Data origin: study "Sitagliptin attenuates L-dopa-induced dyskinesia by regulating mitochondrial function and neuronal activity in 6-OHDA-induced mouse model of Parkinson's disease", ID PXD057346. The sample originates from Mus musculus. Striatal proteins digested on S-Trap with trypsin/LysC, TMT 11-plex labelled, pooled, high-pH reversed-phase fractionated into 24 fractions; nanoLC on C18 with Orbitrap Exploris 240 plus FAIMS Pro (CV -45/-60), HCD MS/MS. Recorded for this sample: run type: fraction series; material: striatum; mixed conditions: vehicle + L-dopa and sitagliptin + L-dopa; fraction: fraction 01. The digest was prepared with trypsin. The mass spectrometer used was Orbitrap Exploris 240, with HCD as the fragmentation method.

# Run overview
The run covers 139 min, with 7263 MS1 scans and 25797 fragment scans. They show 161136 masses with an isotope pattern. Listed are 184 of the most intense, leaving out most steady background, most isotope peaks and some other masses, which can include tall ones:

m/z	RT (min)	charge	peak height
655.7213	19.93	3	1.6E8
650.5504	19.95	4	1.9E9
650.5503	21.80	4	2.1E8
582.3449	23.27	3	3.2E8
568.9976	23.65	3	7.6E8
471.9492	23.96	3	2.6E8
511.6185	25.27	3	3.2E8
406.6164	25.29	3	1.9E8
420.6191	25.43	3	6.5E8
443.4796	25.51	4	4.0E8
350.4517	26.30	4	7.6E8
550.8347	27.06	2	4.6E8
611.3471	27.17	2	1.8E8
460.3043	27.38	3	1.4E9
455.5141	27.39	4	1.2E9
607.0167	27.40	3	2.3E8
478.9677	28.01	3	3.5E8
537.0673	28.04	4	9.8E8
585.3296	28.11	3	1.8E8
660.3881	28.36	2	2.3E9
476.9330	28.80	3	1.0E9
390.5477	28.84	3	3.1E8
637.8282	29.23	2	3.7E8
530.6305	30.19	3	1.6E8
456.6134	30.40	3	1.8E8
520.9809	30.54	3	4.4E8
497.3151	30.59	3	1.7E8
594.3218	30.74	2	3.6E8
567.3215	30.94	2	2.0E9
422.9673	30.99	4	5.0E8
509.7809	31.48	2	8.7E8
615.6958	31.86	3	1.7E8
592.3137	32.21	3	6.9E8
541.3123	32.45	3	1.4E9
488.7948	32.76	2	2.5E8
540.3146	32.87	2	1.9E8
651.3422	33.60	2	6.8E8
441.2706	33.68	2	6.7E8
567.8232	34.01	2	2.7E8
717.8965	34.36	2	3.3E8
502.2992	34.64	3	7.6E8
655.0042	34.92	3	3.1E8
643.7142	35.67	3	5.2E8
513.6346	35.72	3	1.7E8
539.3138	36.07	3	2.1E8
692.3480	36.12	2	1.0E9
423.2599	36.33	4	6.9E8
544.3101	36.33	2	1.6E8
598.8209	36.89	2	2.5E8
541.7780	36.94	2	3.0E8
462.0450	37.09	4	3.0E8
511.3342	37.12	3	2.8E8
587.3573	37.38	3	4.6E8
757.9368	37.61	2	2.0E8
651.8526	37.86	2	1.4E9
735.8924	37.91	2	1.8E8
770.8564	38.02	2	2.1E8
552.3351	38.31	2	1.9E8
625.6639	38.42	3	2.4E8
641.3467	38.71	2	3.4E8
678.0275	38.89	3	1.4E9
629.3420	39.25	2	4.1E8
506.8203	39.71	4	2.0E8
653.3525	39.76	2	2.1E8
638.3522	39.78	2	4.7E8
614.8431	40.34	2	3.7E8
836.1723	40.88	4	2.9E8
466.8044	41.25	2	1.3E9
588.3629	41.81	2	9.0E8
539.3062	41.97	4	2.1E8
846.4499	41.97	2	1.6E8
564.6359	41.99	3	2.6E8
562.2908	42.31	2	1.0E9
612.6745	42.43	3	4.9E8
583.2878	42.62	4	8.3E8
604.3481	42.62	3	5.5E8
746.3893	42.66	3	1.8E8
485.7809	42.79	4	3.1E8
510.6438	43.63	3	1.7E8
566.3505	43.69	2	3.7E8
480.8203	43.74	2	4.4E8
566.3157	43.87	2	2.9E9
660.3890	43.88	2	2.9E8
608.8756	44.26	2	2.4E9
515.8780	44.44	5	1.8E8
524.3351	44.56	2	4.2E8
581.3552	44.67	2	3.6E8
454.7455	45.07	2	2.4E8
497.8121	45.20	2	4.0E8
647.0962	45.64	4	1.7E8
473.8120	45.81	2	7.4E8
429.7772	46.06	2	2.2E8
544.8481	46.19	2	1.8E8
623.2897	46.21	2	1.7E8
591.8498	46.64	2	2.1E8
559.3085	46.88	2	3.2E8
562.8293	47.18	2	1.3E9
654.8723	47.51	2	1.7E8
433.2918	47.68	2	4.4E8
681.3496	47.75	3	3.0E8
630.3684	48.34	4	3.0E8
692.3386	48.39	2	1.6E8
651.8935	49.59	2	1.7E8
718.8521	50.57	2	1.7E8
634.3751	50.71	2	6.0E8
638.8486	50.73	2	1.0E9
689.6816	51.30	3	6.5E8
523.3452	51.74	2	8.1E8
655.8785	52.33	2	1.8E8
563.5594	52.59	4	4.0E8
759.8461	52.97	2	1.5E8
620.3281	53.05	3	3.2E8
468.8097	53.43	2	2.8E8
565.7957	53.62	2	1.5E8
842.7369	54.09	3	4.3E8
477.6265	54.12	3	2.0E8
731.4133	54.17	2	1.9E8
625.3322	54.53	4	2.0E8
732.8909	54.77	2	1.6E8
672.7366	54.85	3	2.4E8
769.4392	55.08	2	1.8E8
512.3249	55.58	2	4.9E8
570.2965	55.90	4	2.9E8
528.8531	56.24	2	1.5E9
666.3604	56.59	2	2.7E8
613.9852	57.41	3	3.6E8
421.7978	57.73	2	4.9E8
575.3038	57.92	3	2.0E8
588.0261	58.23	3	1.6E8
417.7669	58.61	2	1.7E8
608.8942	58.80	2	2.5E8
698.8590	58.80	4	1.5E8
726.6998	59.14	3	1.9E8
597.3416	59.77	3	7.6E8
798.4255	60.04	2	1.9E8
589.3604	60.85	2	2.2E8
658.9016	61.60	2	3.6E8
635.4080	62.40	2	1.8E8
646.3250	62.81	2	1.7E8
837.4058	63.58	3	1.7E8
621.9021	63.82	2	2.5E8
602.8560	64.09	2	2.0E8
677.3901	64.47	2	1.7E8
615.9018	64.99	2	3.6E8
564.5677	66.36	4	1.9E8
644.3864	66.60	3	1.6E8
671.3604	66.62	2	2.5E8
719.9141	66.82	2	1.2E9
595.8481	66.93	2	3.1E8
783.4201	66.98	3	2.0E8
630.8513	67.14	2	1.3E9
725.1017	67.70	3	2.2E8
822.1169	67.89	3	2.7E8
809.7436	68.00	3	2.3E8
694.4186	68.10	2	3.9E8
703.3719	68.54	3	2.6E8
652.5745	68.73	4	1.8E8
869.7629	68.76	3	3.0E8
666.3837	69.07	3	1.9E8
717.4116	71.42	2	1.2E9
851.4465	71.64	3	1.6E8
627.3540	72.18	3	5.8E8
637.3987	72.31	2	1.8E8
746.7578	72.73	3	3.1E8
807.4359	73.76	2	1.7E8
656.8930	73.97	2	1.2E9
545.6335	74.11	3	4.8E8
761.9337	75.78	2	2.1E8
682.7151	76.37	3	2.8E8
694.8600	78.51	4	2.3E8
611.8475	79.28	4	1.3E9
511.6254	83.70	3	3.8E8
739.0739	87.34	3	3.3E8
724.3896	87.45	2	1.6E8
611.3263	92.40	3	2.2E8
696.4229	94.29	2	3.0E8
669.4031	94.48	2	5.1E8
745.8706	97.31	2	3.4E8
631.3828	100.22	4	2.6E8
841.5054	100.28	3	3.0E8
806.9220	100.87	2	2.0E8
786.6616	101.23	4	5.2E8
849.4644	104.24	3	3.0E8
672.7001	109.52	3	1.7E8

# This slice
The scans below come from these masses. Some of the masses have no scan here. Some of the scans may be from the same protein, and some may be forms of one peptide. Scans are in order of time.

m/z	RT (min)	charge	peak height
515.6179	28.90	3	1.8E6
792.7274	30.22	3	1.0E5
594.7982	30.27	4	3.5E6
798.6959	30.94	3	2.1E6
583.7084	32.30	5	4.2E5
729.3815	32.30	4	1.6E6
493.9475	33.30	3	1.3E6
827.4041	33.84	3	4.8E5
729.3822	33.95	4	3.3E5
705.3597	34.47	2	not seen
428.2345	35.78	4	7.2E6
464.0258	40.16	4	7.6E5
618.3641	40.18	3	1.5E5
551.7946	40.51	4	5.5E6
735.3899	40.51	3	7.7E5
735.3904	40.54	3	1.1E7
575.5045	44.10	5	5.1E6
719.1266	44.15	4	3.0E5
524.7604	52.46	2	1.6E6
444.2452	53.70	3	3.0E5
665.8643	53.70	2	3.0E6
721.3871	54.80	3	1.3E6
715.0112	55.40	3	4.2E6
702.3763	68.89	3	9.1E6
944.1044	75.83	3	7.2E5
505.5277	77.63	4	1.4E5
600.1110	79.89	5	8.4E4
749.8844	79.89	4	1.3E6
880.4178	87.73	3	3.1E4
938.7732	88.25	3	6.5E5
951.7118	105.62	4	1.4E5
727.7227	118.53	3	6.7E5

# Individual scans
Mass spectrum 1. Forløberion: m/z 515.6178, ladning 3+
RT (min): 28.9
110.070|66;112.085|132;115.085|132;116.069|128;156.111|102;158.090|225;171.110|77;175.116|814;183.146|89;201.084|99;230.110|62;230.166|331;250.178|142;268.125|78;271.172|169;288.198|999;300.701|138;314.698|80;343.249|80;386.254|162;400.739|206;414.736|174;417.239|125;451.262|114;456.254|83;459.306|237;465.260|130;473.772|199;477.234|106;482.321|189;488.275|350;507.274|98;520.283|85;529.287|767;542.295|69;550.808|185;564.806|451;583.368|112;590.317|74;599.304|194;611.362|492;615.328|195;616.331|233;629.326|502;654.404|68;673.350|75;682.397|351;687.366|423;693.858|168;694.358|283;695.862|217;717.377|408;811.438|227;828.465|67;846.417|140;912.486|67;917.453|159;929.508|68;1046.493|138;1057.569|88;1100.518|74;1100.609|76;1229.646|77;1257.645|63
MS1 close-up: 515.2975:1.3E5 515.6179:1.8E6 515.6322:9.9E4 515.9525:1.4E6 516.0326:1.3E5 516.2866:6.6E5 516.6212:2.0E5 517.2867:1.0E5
Suggested sequence: (+229.16)-LREAETQAEIR
Est. probability: 99%
From: Ecotropic viral integration site 5 protein (Evi5, P97366)
Fragment annotation: 112.085: imm. R-NH3; 158.090: y1-NH3; 175.116: y1; 201.084: int EA; 230.110: int TQ; 230.166: intact tag; 250.178: b2++; 271.172: y2-NH3; 288.198: y2; 314.698: b3++; 343.249: b1; 414.736: b5++; 417.239: y3; 456.254: b6-H2O++; 465.260: b6++; 482.321: b2-NH3; 488.275: y4; 520.283: b7-H2O++; 529.287: b7++; 564.806: b8++; 599.304: y5-NH3; 611.362: b3-NH3; 616.331: y5; 629.326: b9++; 682.397: b4-NH3; 717.377: y6; 811.438: b5-NH3; 828.465: b5; 846.417: y7; 912.486: b6-NH3; 917.453: y8; 929.508: b6; 1046.493: y9; 1057.569: b7; 1229.646: a9; 1257.645: b9

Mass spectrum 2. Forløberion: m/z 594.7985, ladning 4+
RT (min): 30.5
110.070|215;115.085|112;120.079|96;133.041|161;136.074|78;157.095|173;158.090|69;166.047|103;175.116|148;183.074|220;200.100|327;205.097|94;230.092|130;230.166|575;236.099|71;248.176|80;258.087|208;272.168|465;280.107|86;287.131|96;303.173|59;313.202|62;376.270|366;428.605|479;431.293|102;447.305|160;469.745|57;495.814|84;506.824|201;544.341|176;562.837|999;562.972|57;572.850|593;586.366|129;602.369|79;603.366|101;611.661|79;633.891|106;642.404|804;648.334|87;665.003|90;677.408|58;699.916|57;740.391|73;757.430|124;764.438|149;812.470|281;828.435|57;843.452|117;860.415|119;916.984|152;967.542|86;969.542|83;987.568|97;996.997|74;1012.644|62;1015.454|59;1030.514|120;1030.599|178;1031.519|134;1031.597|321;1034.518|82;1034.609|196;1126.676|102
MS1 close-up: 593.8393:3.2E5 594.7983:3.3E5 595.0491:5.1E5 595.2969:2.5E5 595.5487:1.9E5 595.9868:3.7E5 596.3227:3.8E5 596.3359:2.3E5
Suggested sequence: AQSPC(+57.02)FGDDDPAK(+229.16)K(+229.16)EPR
Est. probability: 99%
From: Secernin-1 (Scrn1, Q9CZC8)
Fragment annotation: 120.079: imm. F; 133.041: imm. C(cam); 158.090: y1-NH3; 175.116: y1; 183.074: b2-NH3; 200.100: b2; 230.166: intact tag; 272.168: y2; 287.131: b3; 428.605: y7+++; 611.661: y12+++; 633.891: y7-NH3++; 642.404: y7++; 665.003: y13+++; 699.916: y8++; 757.430: y9++; 843.452: y11++; 916.984: y12++; 996.997: y13++; 1012.644: int PAK(+229.16)K(+229.16)E

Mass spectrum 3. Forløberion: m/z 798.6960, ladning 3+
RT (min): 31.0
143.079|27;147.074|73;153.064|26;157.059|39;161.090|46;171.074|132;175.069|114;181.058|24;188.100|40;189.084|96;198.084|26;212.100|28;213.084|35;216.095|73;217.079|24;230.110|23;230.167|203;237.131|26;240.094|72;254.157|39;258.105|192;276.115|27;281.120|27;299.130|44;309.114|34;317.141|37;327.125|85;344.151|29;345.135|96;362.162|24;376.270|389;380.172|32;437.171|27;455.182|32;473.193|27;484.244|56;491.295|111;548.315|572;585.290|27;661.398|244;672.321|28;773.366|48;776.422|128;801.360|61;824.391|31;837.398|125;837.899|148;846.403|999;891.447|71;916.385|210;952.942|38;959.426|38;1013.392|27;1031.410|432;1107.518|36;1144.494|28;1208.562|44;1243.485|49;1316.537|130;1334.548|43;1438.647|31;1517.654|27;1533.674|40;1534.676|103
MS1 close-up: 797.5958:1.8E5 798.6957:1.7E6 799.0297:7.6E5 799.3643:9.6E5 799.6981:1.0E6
Suggested sequence: SSTSQPDPRTETSEDDLGDK(+229.16)
Est. probability: 99%
From: Receptor expression-enhancing protein 2 (Reep2, Q8VCD6)
Fragment annotation: 147.074: a2; 157.059: b2-H2O; 161.090: int ST-CO; 171.074: int ST-H2O; 175.069: b2; 188.100: int SQ-CO; 189.084: int ST; 198.084: int SQ-H2O; 213.084: int PD; 216.095: int SQ; 217.079: int SE; 230.167: intact tag; 254.157: int PR; 258.105: b3-H2O; 276.115: b3; 299.130: int TSQ-H2O; 317.141: int TSQ; 345.135: b4-H2O; 376.270: y1; 473.193: b5-H2O; 484.244: int PRTE; 491.295: y2; 548.315: y3; 585.290: int PRTET; 661.398: y4; 672.321: int PRTETS; 776.422: y5; 837.398: y13-H2O++; 837.899: y13-NH3++; 846.403: y13++; 891.447: y6; 1107.518: y8; 1208.562: y9; 1438.647: y11

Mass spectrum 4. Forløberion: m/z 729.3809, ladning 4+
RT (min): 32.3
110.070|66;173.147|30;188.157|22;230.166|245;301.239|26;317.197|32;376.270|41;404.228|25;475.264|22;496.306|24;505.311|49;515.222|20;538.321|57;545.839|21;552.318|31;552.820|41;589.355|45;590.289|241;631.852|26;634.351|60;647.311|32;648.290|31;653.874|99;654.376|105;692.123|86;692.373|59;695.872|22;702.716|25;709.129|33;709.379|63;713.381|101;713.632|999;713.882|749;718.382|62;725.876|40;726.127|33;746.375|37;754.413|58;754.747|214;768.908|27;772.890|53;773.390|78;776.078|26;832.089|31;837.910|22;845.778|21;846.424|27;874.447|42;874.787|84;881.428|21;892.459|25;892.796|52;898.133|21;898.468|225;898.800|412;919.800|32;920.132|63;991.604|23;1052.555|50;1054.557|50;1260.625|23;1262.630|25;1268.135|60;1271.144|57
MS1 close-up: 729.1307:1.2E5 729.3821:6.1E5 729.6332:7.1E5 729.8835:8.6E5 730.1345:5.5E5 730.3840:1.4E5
Suggested sequence: (+229.16)-SSAN(+0.98)GVK(+229.16)M(+15.99)ENDESVK(+229.16)EEK(+229.16)
Est. probability: 90%
From: Myelin expression factor 2 (Myef2, Q8C854)
Fragment annotation: 230.166: intact tag; 317.197: b1; 376.270: y1; 404.228: b2; 475.264: b3; 496.306: y4++; 505.311: y2; 545.839: y5++; 552.318: b7++; 552.820: b7++ 13C; 589.355: y6++; 590.289: b4; 634.351: y3; 647.311: b5; 653.874: y7++; 654.376: y7++ 13C; 713.381: precursor-CH4SO++++; 718.382: a6; 746.375: b6; 991.604: y4

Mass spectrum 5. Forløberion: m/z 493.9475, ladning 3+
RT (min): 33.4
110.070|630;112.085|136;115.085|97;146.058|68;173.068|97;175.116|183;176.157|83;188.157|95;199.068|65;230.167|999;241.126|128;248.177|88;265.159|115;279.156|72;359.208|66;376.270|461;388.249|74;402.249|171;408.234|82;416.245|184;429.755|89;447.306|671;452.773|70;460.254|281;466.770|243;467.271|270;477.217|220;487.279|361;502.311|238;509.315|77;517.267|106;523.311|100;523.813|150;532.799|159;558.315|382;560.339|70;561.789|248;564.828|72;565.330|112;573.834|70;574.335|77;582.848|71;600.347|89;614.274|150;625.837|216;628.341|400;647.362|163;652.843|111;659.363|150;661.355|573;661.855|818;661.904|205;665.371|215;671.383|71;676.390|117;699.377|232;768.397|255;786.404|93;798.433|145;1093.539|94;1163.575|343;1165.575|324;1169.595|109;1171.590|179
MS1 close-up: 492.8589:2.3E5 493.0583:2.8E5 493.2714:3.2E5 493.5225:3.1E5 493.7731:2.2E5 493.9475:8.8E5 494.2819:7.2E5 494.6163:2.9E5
Suggested sequence: (+229.16)-WAATRW(+31.99)AK(+229.16)
Est. probability: 90%
From: Large ribosomal subunit protein eL14 (Rpl14, Q9CR57)
Fragment annotation: 112.085: imm. R-NH3; 230.167: intact tag; 376.270: y1; 388.249: a1; 408.234: b5++; 416.245: b1; 447.306: y2; 487.279: b2; 517.267: b6++; 532.799: y7++; 558.315: b3; 647.362: y3-H2O; 659.363: b4; 665.371: y3; 798.433: b5-NH3

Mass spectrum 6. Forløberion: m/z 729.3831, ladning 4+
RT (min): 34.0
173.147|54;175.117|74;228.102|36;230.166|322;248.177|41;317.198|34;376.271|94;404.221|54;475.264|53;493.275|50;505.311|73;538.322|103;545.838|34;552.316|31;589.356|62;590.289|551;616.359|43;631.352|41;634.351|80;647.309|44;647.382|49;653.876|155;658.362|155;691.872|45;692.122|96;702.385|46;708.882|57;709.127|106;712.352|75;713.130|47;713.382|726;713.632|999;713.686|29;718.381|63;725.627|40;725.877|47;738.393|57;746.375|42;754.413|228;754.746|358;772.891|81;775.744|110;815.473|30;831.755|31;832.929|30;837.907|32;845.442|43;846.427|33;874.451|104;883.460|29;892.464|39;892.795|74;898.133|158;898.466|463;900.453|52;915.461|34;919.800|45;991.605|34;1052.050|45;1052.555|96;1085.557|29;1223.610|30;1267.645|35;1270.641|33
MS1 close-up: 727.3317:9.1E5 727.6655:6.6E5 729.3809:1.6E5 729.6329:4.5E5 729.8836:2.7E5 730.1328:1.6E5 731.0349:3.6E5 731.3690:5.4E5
Same precursor as scan 4, but 2 min later. Recurring here: scan 4's b7++, y1, y2, y3, y4, y5++, y6++ and y7++.
Suggested sequence: (+229.16)-SSAN(+0.98)GVK(+229.16)M(+15.99)ENDESVK(+229.16)EEK(+229.16)
Est. probability: 99%
From: Myelin expression factor 2 (Myef2, Q8C854)
Fragment annotation: 230.166: intact tag; 317.198: b1; 376.271: y1; 475.264: b3; 505.311: y2; 545.838: y5++; 552.316: b7++; 589.356: y6++; 590.289: b4; 634.351: y3; 647.309: b5; 653.876: y7++; 702.385: y8-H2O++; 713.382: precursor-CH4SO++++; 713.632: precursor-CH4SO++++ 13C; 718.381: a6; 746.375: b6; 775.744: y14+++; 832.929: y10++; 991.605: y4

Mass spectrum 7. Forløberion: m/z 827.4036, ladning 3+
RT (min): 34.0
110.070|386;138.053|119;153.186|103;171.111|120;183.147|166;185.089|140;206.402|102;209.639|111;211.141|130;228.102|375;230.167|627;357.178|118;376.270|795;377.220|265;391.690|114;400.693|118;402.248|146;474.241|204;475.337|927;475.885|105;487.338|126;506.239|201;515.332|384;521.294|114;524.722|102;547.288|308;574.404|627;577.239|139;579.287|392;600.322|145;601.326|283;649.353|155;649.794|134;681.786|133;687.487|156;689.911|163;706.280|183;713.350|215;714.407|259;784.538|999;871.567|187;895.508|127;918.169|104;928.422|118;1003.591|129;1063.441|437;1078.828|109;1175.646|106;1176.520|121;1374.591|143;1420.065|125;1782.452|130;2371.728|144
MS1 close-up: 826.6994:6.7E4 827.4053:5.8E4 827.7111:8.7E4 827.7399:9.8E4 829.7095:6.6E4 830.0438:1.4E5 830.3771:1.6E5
Suggested sequence: (+229.16)-AM(+15.99)HQSQTM(+15.99)EGC(+57.02)SSPIVVK(+229.16)
Est. probability: 99%
From: CUGBP, Elav-like family member 2 (Celf2, A0AAA9WVX7)
Fragment annotation: 110.070: imm. H; 183.147: int PI-CO; 185.089: int SP; 211.141: int PI; 230.167: intact tag; 357.178: b4++; 376.270: y1; 391.690: b5-H2O++; 400.693: b5++; 475.337: y2; 506.239: b7-H2O++; 521.294: b3-CH4SO; 574.404: y3; 649.353: b4-CH4SO; 681.786: b10++; 687.487: y4; 713.350: b4; 784.538: y5; 871.567: y6; 1175.646: y9; 1176.520: b8

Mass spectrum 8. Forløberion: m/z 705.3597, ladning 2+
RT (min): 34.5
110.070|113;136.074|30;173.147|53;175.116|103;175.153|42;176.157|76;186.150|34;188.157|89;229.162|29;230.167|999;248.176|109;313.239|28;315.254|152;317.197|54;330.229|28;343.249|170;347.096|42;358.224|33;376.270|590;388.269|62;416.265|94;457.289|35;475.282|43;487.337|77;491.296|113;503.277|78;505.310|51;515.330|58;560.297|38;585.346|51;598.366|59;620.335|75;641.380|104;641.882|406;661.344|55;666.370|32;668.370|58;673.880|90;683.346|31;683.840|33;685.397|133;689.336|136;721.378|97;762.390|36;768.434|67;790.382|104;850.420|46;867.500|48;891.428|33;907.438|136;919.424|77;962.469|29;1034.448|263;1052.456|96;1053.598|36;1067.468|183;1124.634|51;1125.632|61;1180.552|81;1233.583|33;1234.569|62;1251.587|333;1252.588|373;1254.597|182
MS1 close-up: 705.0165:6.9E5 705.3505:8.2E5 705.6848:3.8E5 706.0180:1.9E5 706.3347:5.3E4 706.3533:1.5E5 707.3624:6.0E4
Suggested sequence: (+229.16)-LC(+57.02)GETEDK(+229.16)
Est. probability: 99%
From: Rho GTPase-activating protein 44 (Arhgap44, Q5SSM3)
Fragment annotation: 230.167: intact tag; 315.254: a1; 343.249: b1; 347.096: int C(+57.02)GE; 376.270: y1; 475.282: a2; 491.296: y2; 503.277: b2; 560.297: b3; 620.335: y3; 661.344: a4; 689.336: b4; 721.378: y4; 762.390: a5; 790.382: b5; 850.420: y5; 891.428: a6; 907.438: y6; 919.424: b6; 1034.448: b7; 1067.468: y7

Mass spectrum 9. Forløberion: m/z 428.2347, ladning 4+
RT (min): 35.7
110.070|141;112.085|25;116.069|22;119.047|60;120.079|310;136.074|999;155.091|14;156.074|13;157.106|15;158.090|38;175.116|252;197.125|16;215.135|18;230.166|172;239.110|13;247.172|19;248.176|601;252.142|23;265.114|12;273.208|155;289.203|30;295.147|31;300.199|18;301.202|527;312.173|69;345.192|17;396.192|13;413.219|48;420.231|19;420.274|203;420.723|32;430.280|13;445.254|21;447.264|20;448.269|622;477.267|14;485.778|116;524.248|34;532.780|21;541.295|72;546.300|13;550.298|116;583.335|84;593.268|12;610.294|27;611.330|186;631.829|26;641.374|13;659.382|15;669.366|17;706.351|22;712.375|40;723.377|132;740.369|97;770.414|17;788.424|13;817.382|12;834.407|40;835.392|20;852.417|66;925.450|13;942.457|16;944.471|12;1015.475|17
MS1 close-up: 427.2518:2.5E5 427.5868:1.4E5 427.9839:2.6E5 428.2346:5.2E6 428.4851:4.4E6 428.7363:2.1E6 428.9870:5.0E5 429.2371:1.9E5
Suggested sequence: no peptide assigned

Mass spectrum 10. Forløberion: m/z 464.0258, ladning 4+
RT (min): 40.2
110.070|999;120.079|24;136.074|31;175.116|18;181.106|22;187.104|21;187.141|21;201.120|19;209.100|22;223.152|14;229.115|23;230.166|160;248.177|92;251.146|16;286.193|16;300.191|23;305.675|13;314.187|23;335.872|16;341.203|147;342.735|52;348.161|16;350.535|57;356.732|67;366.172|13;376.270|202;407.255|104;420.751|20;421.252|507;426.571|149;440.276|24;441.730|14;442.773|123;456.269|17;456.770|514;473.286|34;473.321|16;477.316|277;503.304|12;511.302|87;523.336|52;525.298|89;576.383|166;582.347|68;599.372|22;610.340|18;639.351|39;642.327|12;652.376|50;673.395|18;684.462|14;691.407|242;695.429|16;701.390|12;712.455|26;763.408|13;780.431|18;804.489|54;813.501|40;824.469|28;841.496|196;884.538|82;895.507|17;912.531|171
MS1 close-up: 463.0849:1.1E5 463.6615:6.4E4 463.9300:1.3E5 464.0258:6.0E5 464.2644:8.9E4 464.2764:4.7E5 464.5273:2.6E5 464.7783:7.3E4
Suggested sequence: (+229.16)-RAAALEAHLDVTK(+229.16)
Est. probability: 99%
From: Nuclear speckle splicing regulatory protein 1 (Nsrp1, Q5NCR9)
Fragment annotation: 110.070: imm. H; 181.106: int AH-CO; 201.120: int VT; 209.100: int AH; 223.152: int HL-CO; 229.115: int LD; 230.166: intact tag; 251.146: int HL; 300.191: b4++; 350.535: b8+++; 356.732: b5++; 366.172: int HLD; 376.270: y1; 421.252: b6++; 426.571: b10+++; 440.276: b2-NH3; 456.770: b7++; 477.316: y2; 525.298: b8++; 576.383: y3; 582.347: b4-NH3; 599.372: b4; 639.351: b10++; 673.395: y4-H2O; 684.462: a5; 691.407: y4; 695.429: b5-NH3; 712.455: b5; 804.489: y5; 813.501: a6; 824.469: b6-NH3; 841.496: b6; 884.538: a7; 895.507: b7-NH3; 912.531: b7

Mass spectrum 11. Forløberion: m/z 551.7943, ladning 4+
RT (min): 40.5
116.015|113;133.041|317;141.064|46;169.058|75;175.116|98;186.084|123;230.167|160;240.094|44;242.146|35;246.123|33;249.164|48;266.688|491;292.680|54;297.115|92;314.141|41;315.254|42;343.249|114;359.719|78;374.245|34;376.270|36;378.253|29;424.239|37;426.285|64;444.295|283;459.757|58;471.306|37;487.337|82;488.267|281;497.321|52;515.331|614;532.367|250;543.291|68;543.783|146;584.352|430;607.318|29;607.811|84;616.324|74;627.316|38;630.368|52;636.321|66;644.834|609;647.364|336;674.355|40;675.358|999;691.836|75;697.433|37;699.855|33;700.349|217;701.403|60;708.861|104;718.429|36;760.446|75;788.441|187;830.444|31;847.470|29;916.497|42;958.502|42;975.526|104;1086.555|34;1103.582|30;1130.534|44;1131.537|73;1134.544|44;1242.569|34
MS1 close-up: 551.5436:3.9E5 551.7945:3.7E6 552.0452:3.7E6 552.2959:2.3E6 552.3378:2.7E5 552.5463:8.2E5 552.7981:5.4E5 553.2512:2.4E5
Suggested sequence: (+229.16)-LTAC(+57.02)LQGQQGAEADK(+229.16)R
Est. probability: 99%
From: Rho GTPase-activating protein 44 (Arhgap44, Q5SSM3)
Fragment annotation: 133.041: imm. C(cam); 175.116: y1; 186.084: int QG; 230.167: intact tag; 242.146: int LQ; 266.688: y2++; 314.141: int QGQ; 315.254: a1; 343.249: b1; 359.719: y4++; 424.239: y5++; 426.285: b2-H2O; 444.295: b2; 459.757: y6++; 487.337: a3; 488.267: y7++; 497.321: b3-H2O; 515.331: b3; 532.367: y2; 543.291: y8-H2O++; 543.783: y8-NH3++; 607.318: y9-H2O++; 607.811: y9-NH3++; 616.324: y9++; 630.368: y3-NH3; 636.321: y10-NH3++; 644.834: y10++; 647.364: a4; 675.358: b4; 699.855: y11-H2O++; 700.349: y11-NH3++; 701.403: y4-NH3; 708.861: y11++; 718.429: y4; 760.446: a5; 788.441: b5; 830.444: y5-NH3; 847.470: y5; 916.497: b6; 958.502: y7-NH3; 975.526: y7; 1086.555: y8-NH3; 1103.582: y8

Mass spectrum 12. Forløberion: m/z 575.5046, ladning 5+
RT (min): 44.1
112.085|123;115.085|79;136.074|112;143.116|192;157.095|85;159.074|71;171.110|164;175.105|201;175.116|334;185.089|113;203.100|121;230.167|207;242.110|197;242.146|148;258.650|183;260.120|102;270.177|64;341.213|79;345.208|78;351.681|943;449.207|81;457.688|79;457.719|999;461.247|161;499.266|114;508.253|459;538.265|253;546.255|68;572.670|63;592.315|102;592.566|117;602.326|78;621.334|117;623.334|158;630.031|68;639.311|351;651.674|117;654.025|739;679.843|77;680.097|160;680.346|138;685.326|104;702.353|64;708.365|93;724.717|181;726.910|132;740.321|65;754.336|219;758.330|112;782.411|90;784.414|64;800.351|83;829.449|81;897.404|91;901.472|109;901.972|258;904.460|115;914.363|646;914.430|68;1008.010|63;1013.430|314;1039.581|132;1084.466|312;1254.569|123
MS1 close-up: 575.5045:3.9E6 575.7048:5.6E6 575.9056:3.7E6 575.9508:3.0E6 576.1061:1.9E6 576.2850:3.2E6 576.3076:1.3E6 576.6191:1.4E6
Suggested sequence: (+229.16)-YDLSGRPLNIK(+229.16)EDPDGENARR
Est. probability: 99%
From: Myelin expression factor 2 (Myef2, Q8C854)
Fragment annotation: 112.085: imm. R-NH3; 136.074: imm. Y; 175.116: y1; 230.167: intact tag; 258.650: y4++; 341.213: int LNI; 351.681: y6++; 449.207: y8-NH3++; 457.719: y8++; 461.247: b6++; 499.266: y4-NH3; 508.253: b2; 572.670: b11+++; 602.326: int K(+229.16)ED; 621.334: b3; 623.334: b9++; 651.674: y15+++; 654.025: b13+++; 685.326: y6-NH3; 702.353: y6; 708.365: b4; 724.717: b15+++; 800.351: y7-NH3; 897.404: y8-NH3; 904.460: b6-NH3; 914.430: y8

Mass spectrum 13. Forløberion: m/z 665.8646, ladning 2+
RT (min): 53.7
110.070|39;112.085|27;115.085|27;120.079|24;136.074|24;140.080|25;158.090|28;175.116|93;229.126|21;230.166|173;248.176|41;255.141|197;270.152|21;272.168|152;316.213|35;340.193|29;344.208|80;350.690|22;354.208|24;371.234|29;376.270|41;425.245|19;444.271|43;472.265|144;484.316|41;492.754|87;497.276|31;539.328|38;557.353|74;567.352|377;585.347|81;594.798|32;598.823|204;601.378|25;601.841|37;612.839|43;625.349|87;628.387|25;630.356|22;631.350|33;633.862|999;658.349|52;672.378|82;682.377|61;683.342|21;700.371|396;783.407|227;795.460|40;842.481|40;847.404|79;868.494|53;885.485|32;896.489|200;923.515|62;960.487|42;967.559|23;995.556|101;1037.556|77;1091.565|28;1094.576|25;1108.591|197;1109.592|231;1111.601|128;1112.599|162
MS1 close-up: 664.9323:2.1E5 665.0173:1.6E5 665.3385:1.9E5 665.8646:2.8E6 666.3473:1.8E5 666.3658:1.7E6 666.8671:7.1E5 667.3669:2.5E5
Suggested sequence: (+229.16)-NQIDM(+15.99)LVPR
Est. probability: 99%
From: Mitofusin-2 (Mfn2, Q80U63)
Fragment annotation: 112.085: imm. R-NH3; 158.090: y1-NH3; 175.116: y1; 230.166: intact tag; 255.141: y2-NH3; 272.168: y2; 316.213: a1; 344.208: b1; 354.208: y3-NH3; 371.234: y3; 444.271: a2; 472.265: b2; 484.316: y4; 557.353: a3; 567.352: y5-CH4SO; 585.347: b3; 631.350: y5; 633.862: precursor-CH4SO++; 672.378: a4; 682.377: y6-CH4SO; 683.342: b4-NH3; 700.371: b4; 783.407: b5-CH4SO; 795.460: y7-CH4SO; 847.404: b5; 896.489: b6-CH4SO; 923.515: y8-CH4SO; 960.487: b6; 995.556: b7-CH4SO

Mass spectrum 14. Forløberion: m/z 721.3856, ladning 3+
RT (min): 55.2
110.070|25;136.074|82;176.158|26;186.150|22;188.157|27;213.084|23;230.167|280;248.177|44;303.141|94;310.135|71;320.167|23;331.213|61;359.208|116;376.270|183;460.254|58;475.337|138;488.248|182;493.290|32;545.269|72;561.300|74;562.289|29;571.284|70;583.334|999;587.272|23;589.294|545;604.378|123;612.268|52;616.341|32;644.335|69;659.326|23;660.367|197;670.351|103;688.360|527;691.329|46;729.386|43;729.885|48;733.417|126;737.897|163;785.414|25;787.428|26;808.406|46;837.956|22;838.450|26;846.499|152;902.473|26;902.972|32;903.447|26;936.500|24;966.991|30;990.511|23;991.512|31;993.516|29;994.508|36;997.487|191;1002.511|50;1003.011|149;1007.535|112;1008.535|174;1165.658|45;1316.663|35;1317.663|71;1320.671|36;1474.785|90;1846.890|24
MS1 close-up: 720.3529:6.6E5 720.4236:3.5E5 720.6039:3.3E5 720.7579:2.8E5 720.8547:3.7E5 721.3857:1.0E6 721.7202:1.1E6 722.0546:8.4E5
Suggested sequence: (+229.16)-EETVPPDYRLEEVK(+229.16)
Est. probability: 99%
From: Calpastatin (Cast, P51125)
Fragment annotation: 136.074: imm. Y; 213.084: int PD; 230.167: intact tag; 310.135: int PPD; 320.167: int YR; 331.213: a1; 359.208: b1; 376.270: y1; 460.254: a2; 475.337: y2; 488.248: b2; 493.290: y6-NH3++; 561.300: a3; 562.289: int YRLE; 571.284: b3-H2O; 583.334: y7++; 589.294: b3; 604.378: y3; 660.367: a4; 670.351: b4-H2O; 688.360: b4; 729.386: y10-NH3++; 729.885: y10-NH3++ 13C; 733.417: y4; 737.897: y10++; 785.414: b5; 787.428: y11++; 837.956: y12++; 846.499: y5; 902.473: y13++; 902.972: y13++ 13C; 997.487: b7; 1165.658: y7; 1474.785: y10

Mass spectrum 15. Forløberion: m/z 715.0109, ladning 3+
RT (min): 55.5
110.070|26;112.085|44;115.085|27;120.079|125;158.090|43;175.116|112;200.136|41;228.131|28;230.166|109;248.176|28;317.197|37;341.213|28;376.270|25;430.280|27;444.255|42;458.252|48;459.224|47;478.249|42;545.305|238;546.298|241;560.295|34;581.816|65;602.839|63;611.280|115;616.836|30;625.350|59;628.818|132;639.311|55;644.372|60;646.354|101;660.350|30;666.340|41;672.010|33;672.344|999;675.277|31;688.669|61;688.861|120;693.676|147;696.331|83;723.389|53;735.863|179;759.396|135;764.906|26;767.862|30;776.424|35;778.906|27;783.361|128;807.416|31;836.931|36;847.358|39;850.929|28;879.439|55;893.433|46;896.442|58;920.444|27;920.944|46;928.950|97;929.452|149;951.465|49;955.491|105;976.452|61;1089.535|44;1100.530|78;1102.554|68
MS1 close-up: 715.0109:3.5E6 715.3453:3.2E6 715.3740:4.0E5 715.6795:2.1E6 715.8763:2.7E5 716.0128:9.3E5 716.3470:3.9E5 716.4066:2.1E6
Suggested sequence: (+229.16)-SIDVDRGFLSGPM(+15.99)GSGM(+15.99)R
Est. probability: 99%
From: Myelin expression factor 2 (Myef2, Q8C854)
Fragment annotation: 112.085: imm. R-NH3; 120.079: imm. F; 158.090: y1-NH3; 175.116: y1; 230.166: intact tag; 317.197: b1; 430.280: b2; 458.252: b6++; 459.224: y5-CH4SO; 478.249: b7-NH3++; 545.305: b3; 560.295: b8++; 616.836: b9++; 644.372: b4; 660.350: b10++; 688.861: b11++; 693.676: precursor-CH4SO+++; 759.396: b5; 847.358: y9-CH4SO; 955.491: b7-NH3; 976.452: b17-NH3++; 1102.554: b8-NH3

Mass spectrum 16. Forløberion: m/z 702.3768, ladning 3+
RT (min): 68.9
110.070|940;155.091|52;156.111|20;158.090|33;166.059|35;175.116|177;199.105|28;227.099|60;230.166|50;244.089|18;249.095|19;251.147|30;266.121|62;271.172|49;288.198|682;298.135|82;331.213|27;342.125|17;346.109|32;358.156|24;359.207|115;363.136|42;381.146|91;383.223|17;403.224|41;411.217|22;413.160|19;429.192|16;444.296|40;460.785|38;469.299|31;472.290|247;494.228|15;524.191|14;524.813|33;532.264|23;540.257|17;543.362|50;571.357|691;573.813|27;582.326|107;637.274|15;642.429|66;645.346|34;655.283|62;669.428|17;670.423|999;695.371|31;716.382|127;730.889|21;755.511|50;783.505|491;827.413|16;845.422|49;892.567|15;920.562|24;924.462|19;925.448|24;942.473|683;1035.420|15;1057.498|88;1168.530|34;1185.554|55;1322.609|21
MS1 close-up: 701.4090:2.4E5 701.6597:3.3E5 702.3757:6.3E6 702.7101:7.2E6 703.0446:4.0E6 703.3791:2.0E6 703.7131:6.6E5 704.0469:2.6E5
Suggested sequence: (+229.16)-EIVVIHQDPEALEDIR
Est. probability: 99%
From: Isoleucine--tRNA ligase, cytoplasmic (Iars1, Q8BU30)
Fragment annotation: 110.070: imm. H; 158.090: y1-NH3; 175.116: y1; 199.105: int PE-CO; 227.099: int PE; 230.166: intact tag; 244.089: int QD; 251.147: int IH; 266.121: int HQ; 271.172: y2-NH3; 288.198: y2; 298.135: int PEA; 331.213: a1; 342.125: int DPE; 358.156: int LED; 359.207: b1; 381.146: int HQD; 403.224: y3; 411.217: int PEAL; 413.160: int DPEA; 429.192: int ALED; 444.296: a2; 460.785: b6++; 472.290: b2; 494.228: int IHQD; 524.813: b7++; 532.264: y4; 540.257: int PEALE; 543.362: a3; 571.357: b3; 573.813: b8-NH3++; 582.326: b8++; 642.429: a4; 645.346: y5; 655.283: int PEALED; 670.423: b4; 695.371: b10++; 716.382: y6; 730.889: b11++; 755.511: a5; 783.505: b5; 827.413: y7-H2O; 845.422: y7; 892.567: a6; 920.562: b6; 924.462: y8-H2O; 925.448: y8-NH3; 942.473: y8; 1057.498: y9; 1168.530: y10-NH3; 1185.554: y10; 1322.609: y11

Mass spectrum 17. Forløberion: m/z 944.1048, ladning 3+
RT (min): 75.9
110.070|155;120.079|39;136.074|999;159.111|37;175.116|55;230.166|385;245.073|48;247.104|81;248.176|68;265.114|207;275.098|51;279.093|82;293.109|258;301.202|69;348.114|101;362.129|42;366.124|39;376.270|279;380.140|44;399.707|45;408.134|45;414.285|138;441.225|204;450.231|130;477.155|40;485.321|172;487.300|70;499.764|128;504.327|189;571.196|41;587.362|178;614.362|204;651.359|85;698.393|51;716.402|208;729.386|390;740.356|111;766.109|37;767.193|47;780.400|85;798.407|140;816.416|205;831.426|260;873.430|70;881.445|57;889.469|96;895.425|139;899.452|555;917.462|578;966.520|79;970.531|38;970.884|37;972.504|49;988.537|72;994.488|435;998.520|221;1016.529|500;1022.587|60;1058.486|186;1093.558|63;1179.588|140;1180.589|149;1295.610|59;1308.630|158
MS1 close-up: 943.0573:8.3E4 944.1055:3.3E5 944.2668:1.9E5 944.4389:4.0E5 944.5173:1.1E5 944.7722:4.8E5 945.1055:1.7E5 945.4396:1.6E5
Suggested sequence: (+229.16)-ALAEDSTVYEYDSVYDEM(+15.99)QK(+229.16)
Est. probability: 99%
From: Nuclear speckle splicing regulatory protein 1 (Nsrp1, Q5NCR9)
Fragment annotation: 136.074: imm. Y; 230.166: intact tag; 245.073: int ED; 265.114: int YE-CO; 275.098: int YE-H2O; 279.093: int YD; 293.109: int YE; 301.202: b1; 348.114: int YDS-H2O; 366.124: int YDS; 376.270: y1; 408.134: int EYD; 414.285: b2; 485.321: b3; 487.300: y2-NH3; 504.327: y2; 571.196: int YEYD; 587.362: y3-CH4SO; 614.362: b4; 651.359: y3; 716.402: y4-CH4SO; 729.386: b5; 780.400: y4; 798.407: b6-H2O; 816.416: b6; 831.426: y5-CH4SO; 889.469: a7; 895.425: y5; 899.452: b7-H2O; 917.462: b7; 988.537: a8; 994.488: y6-CH4SO; 998.520: b8-H2O; 1016.529: b8; 1058.486: y6; 1093.558: y7-CH4SO; 1179.588: b9; 1180.589: y8-CH4SO; 1295.610: y9-CH4SO; 1308.630: b10

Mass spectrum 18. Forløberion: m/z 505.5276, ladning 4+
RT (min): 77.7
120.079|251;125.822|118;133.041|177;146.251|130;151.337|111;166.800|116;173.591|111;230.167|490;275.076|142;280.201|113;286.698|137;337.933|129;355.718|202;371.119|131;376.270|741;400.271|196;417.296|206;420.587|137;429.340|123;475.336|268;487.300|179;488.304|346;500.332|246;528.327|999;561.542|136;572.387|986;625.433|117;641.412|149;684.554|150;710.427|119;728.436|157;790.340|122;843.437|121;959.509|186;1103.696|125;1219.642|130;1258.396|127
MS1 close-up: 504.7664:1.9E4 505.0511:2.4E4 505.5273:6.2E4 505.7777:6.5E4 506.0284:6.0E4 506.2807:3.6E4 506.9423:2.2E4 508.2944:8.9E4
Suggested sequence: (+229.16)-LGQLSC(+57.02)ALC(+57.02)NTPVK(+229.16)
Est. probability: 99%
From: Zinc finger protein 830 (Znf830, Q8R1N0)
Fragment annotation: 133.041: imm. C(cam); 230.167: intact tag; 275.076: int C(+57.02)N; 286.698: y3++; 376.270: y1; 400.271: b2; 475.336: y2; 500.332: a3; 528.327: b3; 572.387: y3; 641.412: b4; 710.427: b5-H2O; 728.436: b5; 959.509: b7

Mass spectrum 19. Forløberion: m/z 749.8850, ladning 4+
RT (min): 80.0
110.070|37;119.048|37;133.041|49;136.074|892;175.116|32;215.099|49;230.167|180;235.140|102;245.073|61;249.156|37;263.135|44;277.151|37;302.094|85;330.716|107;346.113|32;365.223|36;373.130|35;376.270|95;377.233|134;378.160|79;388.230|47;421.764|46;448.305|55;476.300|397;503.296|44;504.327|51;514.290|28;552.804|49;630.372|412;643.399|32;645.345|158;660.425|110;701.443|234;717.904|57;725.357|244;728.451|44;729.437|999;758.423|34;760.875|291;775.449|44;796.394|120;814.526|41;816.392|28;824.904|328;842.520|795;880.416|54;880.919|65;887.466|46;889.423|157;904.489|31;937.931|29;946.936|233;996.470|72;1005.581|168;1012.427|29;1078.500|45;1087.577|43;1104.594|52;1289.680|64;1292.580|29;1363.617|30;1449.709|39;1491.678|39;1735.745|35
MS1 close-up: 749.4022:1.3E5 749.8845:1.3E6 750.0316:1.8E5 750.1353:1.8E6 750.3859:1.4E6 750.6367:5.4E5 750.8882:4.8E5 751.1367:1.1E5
Suggested sequence: (+229.16)-FVPGVIYVDEGAAC(+57.02)GQSLEDRQK(+229.16)
Est. probability: 99%
From: Cytoplasmic tRNA 2-thiolation protein 2 (Ctu2, Q3U308)
Fragment annotation: 133.041: imm. C(cam); 136.074: imm. Y; 215.099: int VD; 230.167: intact tag; 235.140: int YV-CO; 245.073: int DE; 249.156: int IY-CO; 263.135: int YV; 277.151: int IY; 302.094: int DEG; 330.716: y3++; 346.113: int C(+57.02)GQ; 373.130: int DEGA; 376.270: y1; 377.233: b1; 378.160: int YVD; 388.230: y4++; 448.305: a2; 476.300: b2; 504.327: y2; 552.804: y7++; 630.372: b4; 643.399: y3-NH3; 645.345: y9++; 660.425: y3; 701.443: a5; 725.357: y10++; 729.437: b5; 758.423: y4-NH3; 760.875: y11++; 775.449: y4; 796.394: y12++; 814.526: a6; 816.392: y13-NH3++; 824.904: y13++; 842.520: b6; 880.416: y14-H2O++; 880.919: y14-NH3++; 887.466: y5-NH3; 889.423: y14++; 904.489: y5; 937.931: y15-H2O++; 946.936: y15++; 996.470: y16++; 1005.581: b7; 1087.577: y7-NH3; 1104.594: y7; 1289.680: y9; 1449.709: y10

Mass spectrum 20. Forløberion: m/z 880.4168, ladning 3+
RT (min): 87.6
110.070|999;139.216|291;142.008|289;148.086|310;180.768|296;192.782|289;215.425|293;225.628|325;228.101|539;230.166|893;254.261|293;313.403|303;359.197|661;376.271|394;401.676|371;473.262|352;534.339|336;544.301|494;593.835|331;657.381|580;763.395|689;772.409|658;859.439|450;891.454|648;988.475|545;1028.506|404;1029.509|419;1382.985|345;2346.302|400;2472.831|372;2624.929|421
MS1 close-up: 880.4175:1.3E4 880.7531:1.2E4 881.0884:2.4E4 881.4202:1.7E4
Suggested sequence: (+229.16)-AGWLDSELN(+0.98)M(+15.99)FTHQYLQPSR
Est. probability: 85%
From: Mitofusin-2 (Mfn2, Q80U63)
Fragment annotation: 110.070: imm. H; 230.166: intact tag; 359.197: y3; 544.301: b3; 657.381: b4; 763.395: y6; 772.409: b5; 859.439: b6; 891.454: y7; 988.475: b7; 1028.506: y8; 1029.509: y8 13C

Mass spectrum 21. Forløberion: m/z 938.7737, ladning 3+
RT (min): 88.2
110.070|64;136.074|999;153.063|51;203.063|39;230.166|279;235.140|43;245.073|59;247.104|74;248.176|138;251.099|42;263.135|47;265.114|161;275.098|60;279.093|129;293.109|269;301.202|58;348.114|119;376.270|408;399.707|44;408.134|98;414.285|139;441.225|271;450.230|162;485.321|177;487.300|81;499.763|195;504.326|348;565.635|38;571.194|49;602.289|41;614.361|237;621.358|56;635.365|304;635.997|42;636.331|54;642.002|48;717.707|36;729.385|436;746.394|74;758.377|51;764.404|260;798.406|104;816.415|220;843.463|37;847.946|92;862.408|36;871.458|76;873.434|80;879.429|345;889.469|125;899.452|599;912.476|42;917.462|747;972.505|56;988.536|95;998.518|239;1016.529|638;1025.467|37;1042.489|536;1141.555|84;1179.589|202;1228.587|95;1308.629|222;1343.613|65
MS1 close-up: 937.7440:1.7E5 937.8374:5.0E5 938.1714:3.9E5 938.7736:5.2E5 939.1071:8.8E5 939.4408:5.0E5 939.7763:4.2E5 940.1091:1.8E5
Compared with scan 17, this peptide measures about 15.99 Da lighter. Shared peaks include scan 17's b5, b6, b7, b8, b9, b10, y1 and y2. Shifted by that mass: scan 17's y3 to 635.365, y4 to 764.404, y5 to 879.429, y6 to 1042.489.
Suggested sequence: (+229.16)-ALAEDSTVYEYDSVYDEMQK(+229.16)
Est. probability: 99%
From: Nuclear speckle splicing regulatory protein 1 (Nsrp1, Q5NCR9)
Fragment annotation: 136.074: imm. Y; 203.063: int DS; 230.166: intact tag; 235.140: int VY-CO; 245.073: int ED; 251.099: int YD-CO; 263.135: int VY; 265.114: int YE-CO; 275.098: int YE-H2O; 279.093: int YD; 293.109: int YE; 301.202: b1; 376.270: y1; 408.134: int EYD; 414.285: b2; 485.321: b3; 487.300: y2-NH3; 504.326: y2; 571.194: int YEYD; 614.361: b4; 635.365: y3; 729.385: b5; 746.394: y4-H2O; 764.404: y4; 798.406: b6-H2O; 816.415: b6; 862.408: y5-NH3; 879.429: y5; 889.469: a7; 899.452: b7-H2O; 917.462: b7; 988.536: a8; 998.518: b8-H2O; 1016.529: b8; 1025.467: y6-NH3; 1042.489: y6; 1141.555: y7; 1179.589: b9; 1228.587: y8; 1308.629: b10; 1343.613: y9

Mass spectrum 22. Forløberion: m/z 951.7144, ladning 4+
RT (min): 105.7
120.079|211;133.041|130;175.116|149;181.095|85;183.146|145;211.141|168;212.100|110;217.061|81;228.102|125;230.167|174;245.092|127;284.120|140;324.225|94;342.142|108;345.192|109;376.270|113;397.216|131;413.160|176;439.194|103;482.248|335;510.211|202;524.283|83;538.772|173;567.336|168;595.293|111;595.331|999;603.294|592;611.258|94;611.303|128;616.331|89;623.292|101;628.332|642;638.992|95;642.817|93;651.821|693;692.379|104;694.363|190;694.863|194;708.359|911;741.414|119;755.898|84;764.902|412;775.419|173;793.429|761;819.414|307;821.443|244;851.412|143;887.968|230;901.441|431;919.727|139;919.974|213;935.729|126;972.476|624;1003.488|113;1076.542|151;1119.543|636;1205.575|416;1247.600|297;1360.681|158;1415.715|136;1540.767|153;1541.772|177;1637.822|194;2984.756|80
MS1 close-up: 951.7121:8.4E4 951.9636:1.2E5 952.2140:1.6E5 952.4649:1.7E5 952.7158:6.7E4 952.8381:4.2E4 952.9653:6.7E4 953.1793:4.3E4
Suggested sequence: (+229.16)-DHLPTPGEEPLILM(+15.99)C(+57.02)GPPPM(+15.99)IQFAC(+57.02)LPNLER
Est. probability: 99%
From: NADH-cytochrome b5 reductase 3 (Cyb5r3, Q9DCN2)
Fragment annotation: 120.079: imm. F; 133.041: imm. C(cam); 175.116: y1; 183.146: int LP-CO; 211.141: int LP; 212.100: int PN; 230.167: intact tag; 245.092: int PM(+15.99); 284.120: int PGE; 324.225: int PLI; 342.142: int PPM(+15.99); 345.192: b1; 397.216: b5++; 413.160: int PGEE; 439.194: int PPPM(+15.99); 482.248: b2; 510.211: int PGEEP; 538.772: b8++; 567.336: a3; 595.331: b3; 603.294: b9++; 611.258: int PTPGEE; 611.303: y5-NH3; 623.292: int PGEEPL; 628.332: y5; 642.817: b10-H2O++; 651.821: b10++; 692.379: b4; 708.359: b11++; 741.414: y6; 755.898: b12-H2O++; 764.902: b12++; 775.419: b5-H2O; 793.429: b5; 819.414: y14-CH4SO++; 821.443: b13++; 851.412: y14++; 901.441: y7; 972.476: y8; 1003.488: b16++; 1076.542: b8; 1119.543: y9; 1205.575: b9; 1247.600: y10; 1360.681: y11; 1415.715: b11; 1540.767: y13-CH4SO; 1541.772: y13-CH4SO 13C; 1637.822: y14-CH4SO

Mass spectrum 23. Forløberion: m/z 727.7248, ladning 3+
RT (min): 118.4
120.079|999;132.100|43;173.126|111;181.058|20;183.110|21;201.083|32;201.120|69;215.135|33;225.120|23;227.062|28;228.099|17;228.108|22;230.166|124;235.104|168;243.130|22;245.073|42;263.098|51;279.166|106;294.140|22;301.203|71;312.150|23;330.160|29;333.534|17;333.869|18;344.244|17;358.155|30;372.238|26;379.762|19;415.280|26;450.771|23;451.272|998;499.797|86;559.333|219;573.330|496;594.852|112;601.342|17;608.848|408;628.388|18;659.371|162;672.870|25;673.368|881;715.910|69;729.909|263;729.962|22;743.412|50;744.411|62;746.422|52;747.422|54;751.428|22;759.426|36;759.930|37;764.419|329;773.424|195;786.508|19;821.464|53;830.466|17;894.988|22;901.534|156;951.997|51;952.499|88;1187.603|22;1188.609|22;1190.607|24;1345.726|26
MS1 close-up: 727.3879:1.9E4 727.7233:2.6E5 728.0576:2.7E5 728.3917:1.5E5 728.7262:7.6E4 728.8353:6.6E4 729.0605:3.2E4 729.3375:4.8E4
Suggested sequence: (+229.16)-AAGK(+229.16)DPFAELSLEDFL
Est. probability: 99%
From: Phosphatidylinositol binding clathrin assembly protein (Picalm, A0A1L1SUR7)
Fragment annotation: 120.079: imm. F; 132.100: y1; 173.126: int LS-CO; 183.110: int LS-H2O; 201.083: int AE; 201.120: int LS; 215.135: int EL-CO; 225.120: int EL-H2O; 227.062: int ED-H2O; 230.166: intact tag; 235.104: int DF-CO; 243.130: int EL; 245.073: int ED; 263.098: int DF; 279.166: y2; 301.203: b1; 312.150: int ELS-H2O; 330.160: int ELS; 344.244: a2; 358.155: int LED; 372.238: b2; 415.280: int GK(+229.16); 451.272: b5++; 499.797: b6++; 573.330: b7++; 601.342: int AGK(+229.16)D; 608.848: b8++; 673.368: b9++; 729.909: b10++; 764.419: b11-H2O++; 773.424: b11++; 786.508: b4; 901.534: b5; 951.997: b14++; 952.499: b14++ 13C; 1345.726: b9

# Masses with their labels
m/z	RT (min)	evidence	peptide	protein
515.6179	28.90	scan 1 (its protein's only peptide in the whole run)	(+229.16)-LREAETQAEIR	Evi5 (rests on one peptide)
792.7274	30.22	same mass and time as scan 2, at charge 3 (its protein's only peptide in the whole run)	AQSPC(+57.02)FGDDDPAK(+229.16)K(+229.16)EPR	Scrn1 (rests on one peptide)
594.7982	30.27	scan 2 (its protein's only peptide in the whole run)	AQSPC(+57.02)FGDDDPAK(+229.16)K(+229.16)EPR	Scrn1 (rests on one peptide)
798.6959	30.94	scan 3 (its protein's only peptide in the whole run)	SSTSQPDPRTETSEDDLGDK(+229.16)	Reep2 (rests on one peptide)
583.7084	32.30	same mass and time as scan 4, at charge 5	(+229.16)-SSAN(+0.98)GVK(+229.16)M(+15.99)ENDESVK(+229.16)EEK(+229.16)	Myef2
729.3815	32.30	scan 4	(+229.16)-SSAN(+0.98)GVK(+229.16)M(+15.99)ENDESVK(+229.16)EEK(+229.16)	Myef2
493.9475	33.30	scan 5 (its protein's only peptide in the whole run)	(+229.16)-WAATRW(+31.99)AK(+229.16)	Rpl14 (rests on one peptide)
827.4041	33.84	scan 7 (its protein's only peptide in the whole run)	(+229.16)-AM(+15.99)HQSQTM(+15.99)EGC(+57.02)SSPIVVK(+229.16)	Celf2 (rests on one peptide)
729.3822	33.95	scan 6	(+229.16)-SSAN(+0.98)GVK(+229.16)M(+15.99)ENDESVK(+229.16)EEK(+229.16)	Myef2
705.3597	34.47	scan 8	(+229.16)-LC(+57.02)GETEDK(+229.16)	Arhgap44
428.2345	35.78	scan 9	no label	-
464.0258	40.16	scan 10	(+229.16)-RAAALEAHLDVTK(+229.16)	Nsrp1
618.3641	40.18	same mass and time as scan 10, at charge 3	(+229.16)-RAAALEAHLDVTK(+229.16)	Nsrp1
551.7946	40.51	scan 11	(+229.16)-LTAC(+57.02)LQGQQGAEADK(+229.16)R	Arhgap44
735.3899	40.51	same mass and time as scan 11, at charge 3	(+229.16)-LTAC(+57.02)LQGQQGAEADK(+229.16)R	Arhgap44
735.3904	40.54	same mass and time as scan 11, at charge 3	(+229.16)-LTAC(+57.02)LQGQQGAEADK(+229.16)R	Arhgap44
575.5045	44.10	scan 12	(+229.16)-YDLSGRPLNIK(+229.16)EDPDGENARR	Myef2
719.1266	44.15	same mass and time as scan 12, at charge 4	(+229.16)-YDLSGRPLNIK(+229.16)EDPDGENARR	Myef2
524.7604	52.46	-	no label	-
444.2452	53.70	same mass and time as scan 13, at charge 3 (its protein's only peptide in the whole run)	(+229.16)-NQIDM(+15.99)LVPR	Mfn2 (rests on one peptide)
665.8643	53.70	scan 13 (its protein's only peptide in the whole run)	(+229.16)-NQIDM(+15.99)LVPR	Mfn2 (rests on one peptide)
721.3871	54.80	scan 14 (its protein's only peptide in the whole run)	(+229.16)-EETVPPDYRLEEVK(+229.16)	Cast (rests on one peptide)
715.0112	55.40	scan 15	(+229.16)-SIDVDRGFLSGPM(+15.99)GSGM(+15.99)R	Myef2
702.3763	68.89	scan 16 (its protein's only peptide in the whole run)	(+229.16)-EIVVIHQDPEALEDIR	Iars1 (rests on one peptide)
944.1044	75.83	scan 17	(+229.16)-ALAEDSTVYEYDSVYDEM(+15.99)QK(+229.16)	Nsrp1
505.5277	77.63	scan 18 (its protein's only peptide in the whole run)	(+229.16)-LGQLSC(+57.02)ALC(+57.02)NTPVK(+229.16)	Znf830 (rests on one peptide)
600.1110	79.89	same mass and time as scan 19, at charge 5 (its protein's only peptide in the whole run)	(+229.16)-FVPGVIYVDEGAAC(+57.02)GQSLEDRQK(+229.16)	Ctu2 (rests on one peptide)
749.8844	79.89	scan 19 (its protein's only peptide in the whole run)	(+229.16)-FVPGVIYVDEGAAC(+57.02)GQSLEDRQK(+229.16)	Ctu2 (rests on one peptide)
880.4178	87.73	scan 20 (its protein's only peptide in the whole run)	(+229.16)-AGWLDSELN(+0.98)M(+15.99)FTHQYLQPSR	Mfn2 (rests on one peptide)
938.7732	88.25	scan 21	(+229.16)-ALAEDSTVYEYDSVYDEMQK(+229.16)	Nsrp1
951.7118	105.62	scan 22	(+229.16)-DHLPTPGEEPLILM(+15.99)C(+57.02)GPPPM(+15.99)IQFAC(+57.02)LPNLER	Cyb5r3
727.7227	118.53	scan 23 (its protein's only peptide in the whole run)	(+229.16)-AAGK(+229.16)DPFAELSLEDFL	Picalm (rests on one peptide)

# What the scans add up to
- Scans 4, 6, 12 and 15: 3 peptides of Myelin expression factor 2 (Myef2, Q8C854). These scans cover residues 38-55, 155-175 and 489-506 of its 591 residues.
- Scans 8 and 11: 2 peptides of Rho GTPase-activating protein 44 (Arhgap44, Q5SSM3). These scans cover residues 50-65 and 97-104 of its 814 residues.
- Scans 10, 17 and 21: 2 peptides of Nuclear speckle splicing regulatory protein 1 (Nsrp1, Q5NCR9). These scans cover residues 64-83 and 163-175 of its 542 residues.
- Scans 13 and 20: 2 peptides of Mitofusin-2 (Mfn2, Q80U63). These scans cover residues 511-519 and 738-757 of its 757 residues.